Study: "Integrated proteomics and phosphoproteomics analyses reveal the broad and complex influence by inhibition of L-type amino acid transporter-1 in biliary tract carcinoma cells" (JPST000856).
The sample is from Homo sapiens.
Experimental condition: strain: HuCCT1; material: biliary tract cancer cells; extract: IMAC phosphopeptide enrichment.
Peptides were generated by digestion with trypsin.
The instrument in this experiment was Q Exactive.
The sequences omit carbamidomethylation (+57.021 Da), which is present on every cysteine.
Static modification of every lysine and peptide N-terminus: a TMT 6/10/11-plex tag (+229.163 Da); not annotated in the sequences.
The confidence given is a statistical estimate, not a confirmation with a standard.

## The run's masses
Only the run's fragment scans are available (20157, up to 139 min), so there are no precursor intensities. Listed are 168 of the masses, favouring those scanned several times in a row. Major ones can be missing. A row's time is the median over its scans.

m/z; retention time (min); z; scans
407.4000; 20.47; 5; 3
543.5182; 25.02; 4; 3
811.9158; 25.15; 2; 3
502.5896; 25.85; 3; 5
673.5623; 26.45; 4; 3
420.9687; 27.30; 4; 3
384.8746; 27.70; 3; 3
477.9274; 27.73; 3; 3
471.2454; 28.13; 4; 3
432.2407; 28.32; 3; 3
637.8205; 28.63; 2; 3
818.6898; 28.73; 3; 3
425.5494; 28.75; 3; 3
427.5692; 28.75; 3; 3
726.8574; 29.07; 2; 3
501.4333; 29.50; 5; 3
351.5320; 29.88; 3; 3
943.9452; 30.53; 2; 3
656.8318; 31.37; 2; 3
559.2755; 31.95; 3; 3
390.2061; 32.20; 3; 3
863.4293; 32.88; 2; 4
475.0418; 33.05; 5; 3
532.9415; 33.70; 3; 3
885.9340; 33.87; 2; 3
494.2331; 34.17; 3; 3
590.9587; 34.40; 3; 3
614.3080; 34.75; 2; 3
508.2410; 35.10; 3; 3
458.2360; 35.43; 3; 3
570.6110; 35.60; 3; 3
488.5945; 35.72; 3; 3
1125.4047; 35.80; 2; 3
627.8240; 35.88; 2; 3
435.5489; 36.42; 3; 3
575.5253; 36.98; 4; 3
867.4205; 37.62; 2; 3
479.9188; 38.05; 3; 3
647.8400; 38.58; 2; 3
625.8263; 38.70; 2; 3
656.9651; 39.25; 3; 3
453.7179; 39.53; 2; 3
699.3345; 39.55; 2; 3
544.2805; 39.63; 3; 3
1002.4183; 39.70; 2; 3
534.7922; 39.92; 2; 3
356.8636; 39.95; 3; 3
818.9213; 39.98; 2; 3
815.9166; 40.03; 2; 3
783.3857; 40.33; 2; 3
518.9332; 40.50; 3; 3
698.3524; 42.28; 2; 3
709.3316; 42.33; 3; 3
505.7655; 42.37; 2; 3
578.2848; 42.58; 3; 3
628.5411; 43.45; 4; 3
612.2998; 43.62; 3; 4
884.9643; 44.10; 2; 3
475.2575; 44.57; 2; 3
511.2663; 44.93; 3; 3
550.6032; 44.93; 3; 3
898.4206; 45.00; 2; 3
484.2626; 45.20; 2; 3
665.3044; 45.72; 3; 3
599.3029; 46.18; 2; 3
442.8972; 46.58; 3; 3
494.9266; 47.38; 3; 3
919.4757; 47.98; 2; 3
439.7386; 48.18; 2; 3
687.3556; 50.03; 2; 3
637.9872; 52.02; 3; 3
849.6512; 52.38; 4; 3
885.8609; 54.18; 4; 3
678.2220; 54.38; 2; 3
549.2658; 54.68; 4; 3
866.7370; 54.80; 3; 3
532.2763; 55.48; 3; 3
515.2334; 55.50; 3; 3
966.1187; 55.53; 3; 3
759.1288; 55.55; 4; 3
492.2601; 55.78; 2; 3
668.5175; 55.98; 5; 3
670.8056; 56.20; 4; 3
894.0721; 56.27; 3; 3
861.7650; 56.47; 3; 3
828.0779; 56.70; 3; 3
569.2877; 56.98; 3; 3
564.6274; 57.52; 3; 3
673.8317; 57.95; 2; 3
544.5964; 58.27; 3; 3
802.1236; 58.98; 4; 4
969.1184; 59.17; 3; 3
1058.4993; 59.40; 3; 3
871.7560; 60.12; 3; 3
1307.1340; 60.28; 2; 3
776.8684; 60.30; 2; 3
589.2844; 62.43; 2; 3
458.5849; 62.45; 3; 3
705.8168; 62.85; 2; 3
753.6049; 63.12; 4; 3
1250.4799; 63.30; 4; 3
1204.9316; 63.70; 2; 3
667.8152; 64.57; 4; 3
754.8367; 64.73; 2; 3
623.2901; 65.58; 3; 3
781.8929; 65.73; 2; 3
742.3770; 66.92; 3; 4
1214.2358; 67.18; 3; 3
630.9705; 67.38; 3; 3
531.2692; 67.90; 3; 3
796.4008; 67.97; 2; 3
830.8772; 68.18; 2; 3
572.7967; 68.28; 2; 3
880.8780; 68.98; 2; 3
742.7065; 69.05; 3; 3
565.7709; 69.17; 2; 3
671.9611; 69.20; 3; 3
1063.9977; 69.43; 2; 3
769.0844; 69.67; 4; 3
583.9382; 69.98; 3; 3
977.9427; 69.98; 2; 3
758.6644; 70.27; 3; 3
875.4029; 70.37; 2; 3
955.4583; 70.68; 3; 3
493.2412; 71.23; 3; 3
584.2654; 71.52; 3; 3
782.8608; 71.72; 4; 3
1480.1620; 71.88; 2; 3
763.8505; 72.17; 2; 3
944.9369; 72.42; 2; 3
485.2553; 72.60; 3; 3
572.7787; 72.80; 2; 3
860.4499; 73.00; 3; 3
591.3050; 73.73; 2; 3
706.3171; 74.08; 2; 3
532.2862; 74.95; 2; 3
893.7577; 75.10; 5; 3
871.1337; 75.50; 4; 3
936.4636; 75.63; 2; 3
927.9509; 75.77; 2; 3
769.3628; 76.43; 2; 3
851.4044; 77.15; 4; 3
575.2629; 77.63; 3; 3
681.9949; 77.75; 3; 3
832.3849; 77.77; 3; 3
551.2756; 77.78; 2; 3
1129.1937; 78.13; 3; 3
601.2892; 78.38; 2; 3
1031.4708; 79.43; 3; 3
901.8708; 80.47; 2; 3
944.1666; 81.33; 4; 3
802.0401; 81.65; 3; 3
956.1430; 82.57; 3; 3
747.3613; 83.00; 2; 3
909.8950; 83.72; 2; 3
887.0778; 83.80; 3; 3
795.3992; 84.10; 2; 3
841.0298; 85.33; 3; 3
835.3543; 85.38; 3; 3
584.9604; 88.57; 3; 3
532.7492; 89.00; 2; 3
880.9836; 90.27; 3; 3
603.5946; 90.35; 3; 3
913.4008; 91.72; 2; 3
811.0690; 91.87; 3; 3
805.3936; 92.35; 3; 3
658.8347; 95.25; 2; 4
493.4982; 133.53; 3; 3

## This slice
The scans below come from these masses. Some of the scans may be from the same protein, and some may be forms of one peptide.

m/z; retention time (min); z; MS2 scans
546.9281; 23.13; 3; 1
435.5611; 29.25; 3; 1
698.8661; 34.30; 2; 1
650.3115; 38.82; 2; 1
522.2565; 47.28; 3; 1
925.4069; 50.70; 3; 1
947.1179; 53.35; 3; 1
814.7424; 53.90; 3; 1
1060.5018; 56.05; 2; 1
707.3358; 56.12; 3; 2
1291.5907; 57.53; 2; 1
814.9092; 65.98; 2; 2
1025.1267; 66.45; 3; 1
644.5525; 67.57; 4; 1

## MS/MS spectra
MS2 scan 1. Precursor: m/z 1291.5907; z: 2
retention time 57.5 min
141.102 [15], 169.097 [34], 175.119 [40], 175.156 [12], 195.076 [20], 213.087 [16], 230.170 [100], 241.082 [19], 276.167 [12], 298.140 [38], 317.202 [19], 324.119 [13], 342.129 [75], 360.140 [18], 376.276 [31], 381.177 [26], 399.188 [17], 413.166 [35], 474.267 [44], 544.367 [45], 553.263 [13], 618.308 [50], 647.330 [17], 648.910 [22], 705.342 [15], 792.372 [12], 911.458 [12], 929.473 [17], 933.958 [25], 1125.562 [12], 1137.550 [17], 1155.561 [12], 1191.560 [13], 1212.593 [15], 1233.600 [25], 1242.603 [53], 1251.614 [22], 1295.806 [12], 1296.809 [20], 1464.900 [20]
Labelled peaks: 175.12 y1 | 276.17 y2 | 474.27 y4 | 317.20 b1 | 618.31 b3 | 705.34 b4 | 792.37 b5 | 911.46 y9-H3PO4 | 1137.55 y11-H3PO4 | 647.33 y12-H3PO4^2+ | 298.14 internal-PEA | 399.19 internal-SPVD | 230.17 whole tag
Candidate: SWDSSSPVDRPEPEAAS[Phospho]PTTR with an M+1 precursor 85% / SWDSSS[Phospho]PVDRPEPEAASPTTR with an M+1 precursor 10%
The site of the modification is ambiguous.
From: Zinc finger C3HC-type protein 1 (ZC3HC1, Q86WB0)

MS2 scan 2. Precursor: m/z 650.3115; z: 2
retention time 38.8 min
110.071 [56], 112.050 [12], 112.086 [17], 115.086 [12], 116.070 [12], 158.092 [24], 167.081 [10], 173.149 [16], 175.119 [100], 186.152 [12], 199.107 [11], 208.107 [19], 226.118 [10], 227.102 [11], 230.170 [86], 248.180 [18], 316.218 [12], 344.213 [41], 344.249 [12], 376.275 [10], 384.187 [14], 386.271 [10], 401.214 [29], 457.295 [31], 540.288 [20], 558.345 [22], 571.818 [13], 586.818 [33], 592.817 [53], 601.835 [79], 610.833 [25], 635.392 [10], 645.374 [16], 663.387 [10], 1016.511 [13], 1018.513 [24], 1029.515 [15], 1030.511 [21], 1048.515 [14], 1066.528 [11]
Labelled peaks: 175.12 y1 | 401.21 y3 | 344.21 b1 | 457.30 b2 | 558.35 b3 | 645.37 b4 | 158.09 y1-NH3 | 384.19 y3-NH3 | 316.22 a1 | 112.09 immonium R-NH3 | 230.17 whole tag
Candidate: NITSSS[Phospho]PER 75% / NITSS[Phospho]SPER 20%
The site of the modification is ambiguous.
From: Centriole and centriolar satellite protein OFD1 (OFD1, O75665)

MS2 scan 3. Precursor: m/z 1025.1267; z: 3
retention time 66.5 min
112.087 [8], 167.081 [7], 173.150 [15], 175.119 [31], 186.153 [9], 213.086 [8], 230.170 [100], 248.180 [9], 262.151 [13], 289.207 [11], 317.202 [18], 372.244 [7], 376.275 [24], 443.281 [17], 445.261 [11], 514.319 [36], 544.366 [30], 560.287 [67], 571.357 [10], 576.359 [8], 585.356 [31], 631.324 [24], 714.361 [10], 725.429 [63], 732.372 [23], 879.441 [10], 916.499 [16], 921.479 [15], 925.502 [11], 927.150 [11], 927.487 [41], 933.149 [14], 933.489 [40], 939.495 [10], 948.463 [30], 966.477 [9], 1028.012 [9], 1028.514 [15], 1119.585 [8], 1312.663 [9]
Labelled peaks: 175.12 y1 | 262.15 y2 | 571.36 y5 | 725.43 y7 | 317.20 b1 | 445.26 b2 | 560.29 b3 | 631.32 b4 | 732.37 b5 | 879.44 b6 | 576.36 y9-H3PO4^2+ | 714.36 b5-H2O | 948.46 b7-H3PO4 | 289.21 a1 | 112.09 immonium R-NH3 | 230.17 whole tag
Candidate: SQDATFS[Phospho]PGS[Phospho]EQAEKS[Phospho]PGPIVSR 70% / anything else 30%
From: Zinc finger C3HC-type protein 1 (ZC3HC1, Q86WB0), if the peptide is right

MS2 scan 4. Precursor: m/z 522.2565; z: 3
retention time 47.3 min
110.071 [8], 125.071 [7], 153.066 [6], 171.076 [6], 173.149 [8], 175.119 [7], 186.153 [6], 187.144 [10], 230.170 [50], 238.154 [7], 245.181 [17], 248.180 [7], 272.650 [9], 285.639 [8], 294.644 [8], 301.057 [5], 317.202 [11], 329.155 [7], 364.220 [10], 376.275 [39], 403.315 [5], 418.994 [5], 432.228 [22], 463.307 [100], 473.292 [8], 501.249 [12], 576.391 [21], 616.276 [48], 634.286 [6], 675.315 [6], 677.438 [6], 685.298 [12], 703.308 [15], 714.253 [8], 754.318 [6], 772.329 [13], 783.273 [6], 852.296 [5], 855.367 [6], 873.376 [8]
Labelled peaks: 376.28 y1 | 463.31 y2 | 576.39 y3 | 677.44 y4 | 317.20 b1 | 432.23 b2 | 714.25 b4 | 501.25 b3-H3PO4 | 616.28 b4-H3PO4 | 703.31 b5-H3PO4 | 783.27 b5-H2O | 230.17 whole tag
Candidate: SDS[Phospho]DSSTLSK 90%
From: Protein KIBRA (WWC1, Q8IX03)

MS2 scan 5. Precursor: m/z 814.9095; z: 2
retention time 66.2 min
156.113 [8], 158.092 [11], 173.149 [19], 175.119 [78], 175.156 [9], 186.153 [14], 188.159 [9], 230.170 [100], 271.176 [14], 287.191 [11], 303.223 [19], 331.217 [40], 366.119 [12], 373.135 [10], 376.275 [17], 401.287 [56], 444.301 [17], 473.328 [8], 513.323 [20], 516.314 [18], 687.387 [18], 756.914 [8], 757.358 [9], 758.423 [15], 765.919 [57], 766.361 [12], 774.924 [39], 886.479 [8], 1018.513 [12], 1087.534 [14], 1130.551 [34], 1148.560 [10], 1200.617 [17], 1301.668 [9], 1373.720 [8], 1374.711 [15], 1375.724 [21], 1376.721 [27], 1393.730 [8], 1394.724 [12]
Labelled peaks: 175.12 y1 | 401.29 y3 | 516.31 y4 | 1018.51 y9 | 331.22 b1 | 444.30 b2 | 158.09 y1-NH3 | 271.18 y2-NH3 | 1087.53 y10-H3PO4 | 1200.62 y11-H3PO4 | 513.32 b3-H3PO4 | 687.39 b5-H3PO4 | 758.42 b6-H3PO4 | 886.48 b7-H3PO4 | 1130.55 b9-H3PO4 | 303.22 a1 | 765.92 precursor-H3PO4^2+ | 373.14 internal-QED | 230.17 whole tag
Candidate: TLS[Phospho]SSAQEDIIR 95%
From: SH2 domain-containing protein 4A (SH2D4A, Q9H788)

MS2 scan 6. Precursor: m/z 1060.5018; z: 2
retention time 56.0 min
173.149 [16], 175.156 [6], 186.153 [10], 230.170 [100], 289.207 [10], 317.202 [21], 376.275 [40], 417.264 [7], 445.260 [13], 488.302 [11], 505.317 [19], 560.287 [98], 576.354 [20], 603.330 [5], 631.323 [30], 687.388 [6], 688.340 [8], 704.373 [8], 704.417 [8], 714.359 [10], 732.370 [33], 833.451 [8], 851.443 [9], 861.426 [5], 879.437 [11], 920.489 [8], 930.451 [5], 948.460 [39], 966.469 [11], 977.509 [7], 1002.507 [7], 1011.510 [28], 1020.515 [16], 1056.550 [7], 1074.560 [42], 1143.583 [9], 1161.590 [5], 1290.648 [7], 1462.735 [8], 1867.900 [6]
Labelled peaks: 376.28 y1 | 505.32 y2 | 576.35 y3 | 704.42 y4 | 833.45 y5 | 920.49 y6 | 977.51 y7 | 1074.56 y8 | 317.20 b1 | 445.26 b2 | 560.29 b3 | 631.32 b4 | 732.37 b5 | 879.44 b6 | 687.39 y4-NH3 | 1056.55 y8-H2O | 1143.58 y9-H3PO4 | 1290.65 y10-H3PO4 | 1462.74 y12-H3PO4 | 714.36 b5-H2O | 861.43 b6-H2O | 948.46 b7-H3PO4 | 289.21 a1 | 417.26 a2 | 603.33 a4 | 704.37 a5 | 851.44 a6 | 1011.51 precursor-H3PO4^2+ | 230.17 whole tag
Candidate: SQDATFS[Phospho]PGSEQAEK 99%
From: Zinc finger C3HC-type protein 1 (ZC3HC1, Q86WB0)

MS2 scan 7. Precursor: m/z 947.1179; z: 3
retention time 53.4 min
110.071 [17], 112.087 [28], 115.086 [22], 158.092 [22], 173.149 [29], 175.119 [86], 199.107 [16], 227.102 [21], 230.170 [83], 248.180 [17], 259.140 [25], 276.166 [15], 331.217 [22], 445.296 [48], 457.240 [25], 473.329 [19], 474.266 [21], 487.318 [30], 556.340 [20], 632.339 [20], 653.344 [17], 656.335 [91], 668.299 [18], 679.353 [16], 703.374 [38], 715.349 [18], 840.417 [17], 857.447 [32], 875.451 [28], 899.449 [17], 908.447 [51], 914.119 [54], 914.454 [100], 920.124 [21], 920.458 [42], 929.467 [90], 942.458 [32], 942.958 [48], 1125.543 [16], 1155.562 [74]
Labelled peaks: 175.12 y1 | 276.17 y2 | 474.27 y4 | 632.34 y6 | 703.37 y7 | 929.47 y9 | 1155.56 y11 | 656.34 y12^2+ | 942.46 y18^2+ | 331.22 b1 | 487.32 b2 | 158.09 y1-NH3 | 259.14 y2-NH3 | 457.24 y4-NH3 | 556.34 b3-H3PO4 | 857.45 b5-H3PO4 | 715.35 b11-H3PO4^2+ | 914.12 precursor-H3PO4^3+ | 199.11 internal-PT | 227.10 internal-PE | 112.09 immonium R-NH3 | 230.17 whole tag | 914.45 precursor-H3PO4^3+ isotope | 942.96 y18^2+ isotope
Candidate: TRS[Phospho]WDSSSPVDRPEPEAASPTTR with an M+1 precursor 75% / TRSWDS[Phospho]SSPVDRPEPEAASPTTR with an M+1 precursor 10% / TRSWDSSS[Phospho]PVDRPEPEAASPTTR with an M+1 precursor 10% / TRSWDSS[Phospho]SPVDRPEPEAASPTTR with an M+1 precursor 5%
The site of the modification is ambiguous.
From: Zinc finger C3HC-type protein 1 (ZC3HC1, Q86WB0)

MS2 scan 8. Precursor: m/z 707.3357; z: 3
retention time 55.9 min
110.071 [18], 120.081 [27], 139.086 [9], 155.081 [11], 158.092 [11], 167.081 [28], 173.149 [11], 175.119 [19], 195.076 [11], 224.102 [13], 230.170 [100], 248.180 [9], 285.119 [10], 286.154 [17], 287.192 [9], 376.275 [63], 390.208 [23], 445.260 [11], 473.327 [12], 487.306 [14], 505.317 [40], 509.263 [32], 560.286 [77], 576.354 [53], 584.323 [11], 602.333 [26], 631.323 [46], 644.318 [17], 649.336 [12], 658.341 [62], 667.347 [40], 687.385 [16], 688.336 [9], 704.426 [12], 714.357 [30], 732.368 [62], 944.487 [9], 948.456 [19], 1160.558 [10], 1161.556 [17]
Same neutral mass as scan 6, in a different charge state and at about the same time. Recurring here: scan 6's b2, b3, b4, b5, y1, y2 and y3.
Labelled peaks: 376.28 y1 | 505.32 y2 | 576.35 y3 | 445.26 b2 | 560.29 b3 | 631.32 b4 | 732.37 b5 | 487.31 y2-H2O | 687.39 y4-NH3 | 714.36 b5-H2O | 948.46 b7-H3PO4 | 155.08 internal-PG | 120.08 immonium F | 230.17 whole tag
Candidate: SQDATFS[Phospho]PGSEQAEK 95%
From: Zinc finger C3HC-type protein 1 (ZC3HC1, Q86WB0)

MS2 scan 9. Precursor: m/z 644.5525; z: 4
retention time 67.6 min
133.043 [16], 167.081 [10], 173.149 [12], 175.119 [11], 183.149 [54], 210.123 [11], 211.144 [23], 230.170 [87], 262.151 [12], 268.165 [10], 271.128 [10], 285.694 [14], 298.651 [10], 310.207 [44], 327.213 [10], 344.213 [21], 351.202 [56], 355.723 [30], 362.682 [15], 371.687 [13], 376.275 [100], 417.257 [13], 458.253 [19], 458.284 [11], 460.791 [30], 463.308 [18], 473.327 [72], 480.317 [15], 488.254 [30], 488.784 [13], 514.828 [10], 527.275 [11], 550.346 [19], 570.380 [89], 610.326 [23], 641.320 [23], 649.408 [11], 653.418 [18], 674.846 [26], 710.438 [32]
Labelled peaks: 376.28 y1 | 310.21 y3^2+ | 488.78 y6^2+ | 610.33 y8^2+ | 674.85 y9^2+ | 344.21 b1 | 458.25 b2 | 527.28 b3-H3PO4 | 641.32 b4-H3PO4 | 133.04 immonium C(cam) | 230.17 whole tag
Candidate: NNS[Phospho]NTCNIENELEDSRK 90% / NNSNT[Phospho]CNIENELEDSRK 10%
The site of the modification is ambiguous.
From: ATPase family AAA domain-containing protein 2 (ATAD2, Q6PL18)

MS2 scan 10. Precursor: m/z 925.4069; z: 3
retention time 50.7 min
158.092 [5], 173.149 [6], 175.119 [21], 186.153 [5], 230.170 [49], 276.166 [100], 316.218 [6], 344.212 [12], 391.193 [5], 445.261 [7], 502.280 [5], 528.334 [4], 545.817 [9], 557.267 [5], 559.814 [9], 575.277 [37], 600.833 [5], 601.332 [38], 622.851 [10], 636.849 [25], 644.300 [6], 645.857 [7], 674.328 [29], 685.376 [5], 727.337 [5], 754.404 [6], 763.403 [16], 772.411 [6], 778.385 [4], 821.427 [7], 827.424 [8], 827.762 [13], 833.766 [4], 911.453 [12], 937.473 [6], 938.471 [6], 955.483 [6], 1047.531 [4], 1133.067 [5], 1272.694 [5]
Labelled peaks: 175.12 y1 | 276.17 y2 | 391.19 y3 | 575.28 y5 | 344.21 b1 | 445.26 b2 | 502.28 b3 | 674.33 b5 | 559.81 b7^2+ | 158.09 y1-NH3 | 557.27 y5-H2O | 644.30 y6-H3PO4 | 955.48 y9-H3PO4 | 601.33 b8-H3PO4^2+ | 1272.69 b9-H3PO4 | 636.85 b9-H3PO4^2+ | 685.38 b10-H3PO4^2+ | 316.22 a1 | 230.17 whole tag
Candidate: NTGGDSKT[Phospho]APSS[Phospho]PLTS[Phospho]PSDTR 70% / NTGGDSKT[Phospho]APS[Phospho]SPLTS[Phospho]PSDTR 10% / NTGGDS[Phospho]KTAPSS[Phospho]PLTS[Phospho]PSDTR 5%
The site of the modification is ambiguous.
From: Testis-expressed protein 2 (TEX2, Q8IWB9)

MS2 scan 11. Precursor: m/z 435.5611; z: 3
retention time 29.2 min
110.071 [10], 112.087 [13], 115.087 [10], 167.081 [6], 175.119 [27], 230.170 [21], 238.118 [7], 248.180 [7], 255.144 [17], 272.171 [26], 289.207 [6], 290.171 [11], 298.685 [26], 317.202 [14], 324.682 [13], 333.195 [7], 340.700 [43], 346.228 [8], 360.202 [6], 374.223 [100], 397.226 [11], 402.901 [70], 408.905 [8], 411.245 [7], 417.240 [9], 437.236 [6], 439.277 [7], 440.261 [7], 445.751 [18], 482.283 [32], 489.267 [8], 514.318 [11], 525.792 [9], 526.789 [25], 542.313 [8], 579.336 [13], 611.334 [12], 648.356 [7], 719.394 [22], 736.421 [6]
Labelled peaks: 175.12 y1 | 272.17 y2 | 298.69 y5^2+ | 317.20 b1 | 374.22 b2 | 542.31 b4 | 255.14 y2-NH3 | 411.25 y3-NH3 | 482.28 y4-NH3 | 579.34 y5-NH3 | 290.17 y5-NH3^2+ | 333.20 y6-H3PO4^2+ | 736.42 y7-H3PO4 | 417.24 y8-H3PO4^2+ | 445.75 y9-H3PO4^2+ | 611.33 b5-H3PO4 | 289.21 a1 | 346.23 a2 | 514.32 a4 | 402.90 precursor-H3PO4^3+ | 112.09 immonium R-NH3 | 230.17 whole tag
Candidate: SGPAS[Phospho]PARPR 99%
From: ATPase family AAA domain-containing protein 2 (ATAD2, Q6PL18)

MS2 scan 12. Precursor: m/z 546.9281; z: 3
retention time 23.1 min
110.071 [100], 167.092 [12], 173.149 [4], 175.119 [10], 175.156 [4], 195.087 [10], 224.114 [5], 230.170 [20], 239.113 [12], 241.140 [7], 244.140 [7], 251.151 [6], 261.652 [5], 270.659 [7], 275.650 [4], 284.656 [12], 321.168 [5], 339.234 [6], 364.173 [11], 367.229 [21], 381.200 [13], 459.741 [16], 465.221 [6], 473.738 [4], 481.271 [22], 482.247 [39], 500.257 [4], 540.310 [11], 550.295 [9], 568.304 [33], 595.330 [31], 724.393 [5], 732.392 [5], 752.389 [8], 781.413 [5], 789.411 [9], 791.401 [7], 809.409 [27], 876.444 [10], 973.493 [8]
Labelled peaks: 175.12 y1 | 367.23 b1 | 481.27 b2 | 241.14 b2^2+ | 568.30 b3 | 284.66 b3^2+ | 752.39 b5 | 809.41 b6 | 473.74 b7^2+ | 244.14 y2-H3PO4 | 381.20 y3-H3PO4 | 482.25 y4-H3PO4 | 595.33 y5-H3PO4 | 732.39 y6-H3PO4 | 789.41 y7-H3PO4 | 876.44 y8-H3PO4 | 973.49 y9-H3PO4 | 550.30 b3-H2O | 275.65 b3-H2O^2+ | 791.40 b6-H2O | 465.22 b7-NH3^2+ | 339.23 a1 | 540.31 a3 | 724.39 a5 | 781.41 a6 | 167.09 internal-GH-CO | 195.09 internal-GH | 239.11 internal-TH | 251.15 internal-HL | 110.07 immonium H | 230.17 whole tag
Candidate: HNSPSGHLTHS[Phospho]R 98%
From: Testis-expressed protein 2 (TEX2, Q8IWB9)

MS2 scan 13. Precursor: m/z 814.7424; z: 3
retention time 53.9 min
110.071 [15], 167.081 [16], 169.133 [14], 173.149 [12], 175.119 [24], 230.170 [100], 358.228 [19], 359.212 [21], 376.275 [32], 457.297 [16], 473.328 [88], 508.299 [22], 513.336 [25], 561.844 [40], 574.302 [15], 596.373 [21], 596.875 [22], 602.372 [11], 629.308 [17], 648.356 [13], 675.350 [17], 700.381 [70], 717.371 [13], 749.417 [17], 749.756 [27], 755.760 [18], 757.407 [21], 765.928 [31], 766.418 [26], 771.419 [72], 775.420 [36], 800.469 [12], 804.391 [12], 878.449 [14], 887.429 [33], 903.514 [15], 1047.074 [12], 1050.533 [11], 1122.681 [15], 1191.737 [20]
Labelled peaks: 376.28 y1 | 473.33 y2 | 513.34 y7^2+ | 359.21 b1 | 574.30 b3 | 675.35 b4 | 804.39 b5 | 1191.74 y9-H3PO4 | 596.37 y9-H3PO4^2+ | 887.43 b6-H3PO4 | 230.17 whole tag | 596.88 y9-H3PO4^2+ isotope
Candidate: ETNTET[Phospho]PAPS[Phospho]PTVVRPK 98%
From: Protein KIBRA (WWC1, Q8IX03)

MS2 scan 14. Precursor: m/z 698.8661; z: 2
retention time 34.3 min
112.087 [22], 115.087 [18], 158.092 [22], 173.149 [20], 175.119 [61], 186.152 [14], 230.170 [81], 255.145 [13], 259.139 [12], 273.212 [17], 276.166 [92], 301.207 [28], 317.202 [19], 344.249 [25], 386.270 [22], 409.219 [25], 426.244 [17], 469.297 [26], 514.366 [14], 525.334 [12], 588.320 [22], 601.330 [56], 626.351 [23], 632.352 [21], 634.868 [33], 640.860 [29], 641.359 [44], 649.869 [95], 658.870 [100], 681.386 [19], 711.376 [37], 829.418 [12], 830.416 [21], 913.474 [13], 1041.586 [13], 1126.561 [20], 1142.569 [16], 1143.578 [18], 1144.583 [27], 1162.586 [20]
Labelled peaks: 175.12 y1 | 276.17 y2 | 601.33 y5 | 386.27 b1 | 158.09 y1-NH3 | 259.14 y2-NH3 | 913.47 y9-H3PO4 | 525.33 b3-NH3 | 514.37 a3 | 649.87 precursor-H3PO4^2+ | 112.09 immonium R-NH3 | 230.17 whole tag
Candidate: RGVSS[Phospho]PVETR 80% / RGVS[Phospho]SPVETR 10%
The site of the modification is ambiguous.
From: Protein bicaudal D homolog 1 (BICD1, Q96G01)

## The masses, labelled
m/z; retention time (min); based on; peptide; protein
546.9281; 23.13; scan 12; HNSPSGHLTHS[Phospho]R; TEX2
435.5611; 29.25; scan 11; SGPAS[Phospho]PARPR; ATAD2
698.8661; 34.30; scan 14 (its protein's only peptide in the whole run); RGVSS[Phospho]PVETR (site uncertain); BICD1 (rests on one peptide)
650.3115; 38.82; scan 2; NITSSS[Phospho]PER (site uncertain); OFD1
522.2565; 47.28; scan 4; SDS[Phospho]DSSTLSK; WWC1
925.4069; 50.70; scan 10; NTGGDSKT[Phospho]APSS[Phospho]PLTS[Phospho]PSDTR (site uncertain); TEX2
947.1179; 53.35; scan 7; TRS[Phospho]WDSSSPVDRPEPEAASPTTR with an M+1 precursor (site uncertain); ZC3HC1
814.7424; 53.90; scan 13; ETNTET[Phospho]PAPS[Phospho]PTVVRPK; WWC1
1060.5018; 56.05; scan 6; SQDATFS[Phospho]PGSEQAEK; ZC3HC1
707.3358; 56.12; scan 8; SQDATFS[Phospho]PGSEQAEK; ZC3HC1
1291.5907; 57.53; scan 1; SWDSSSPVDRPEPEAAS[Phospho]PTTR with an M+1 precursor (site uncertain); ZC3HC1
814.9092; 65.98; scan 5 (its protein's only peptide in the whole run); TLS[Phospho]SSAQEDIIR; SH2D4A (rests on one peptide)
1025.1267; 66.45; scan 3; SQDATFS[Phospho]PGS[Phospho]EQAEKS[Phospho]PGPIVSR (uncertain); ZC3HC1, if the peptide is right
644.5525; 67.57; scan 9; NNS[Phospho]NTCNIENELEDSRK (site uncertain); ATAD2

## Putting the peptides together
- Scans 1, 6, 7 and 8: 3 peptides of Zinc finger C3HC-type protein 1 (ZC3HC1, Q86WB0). These scans cover residues 329-343 and 352-374 of its 502 residues. Scan 3 may belong here too.
- Scans 4 and 13: 2 peptides of Protein KIBRA (WWC1, Q8IX03). These scans cover residues 890-906 and 945-954 of its 1113 residues.
- Scans 9 and 11: 2 peptides of ATPase family AAA domain-containing protein 2 (ATAD2, Q6PL18). These scans cover residues 323-332 and 1241-1257 of its 1390 residues.
- Scans 10 and 12: 2 peptides of Testis-expressed protein 2 (TEX2, Q8IWB9). These scans cover residues 255-275 and 734-745 of its 1127 residues.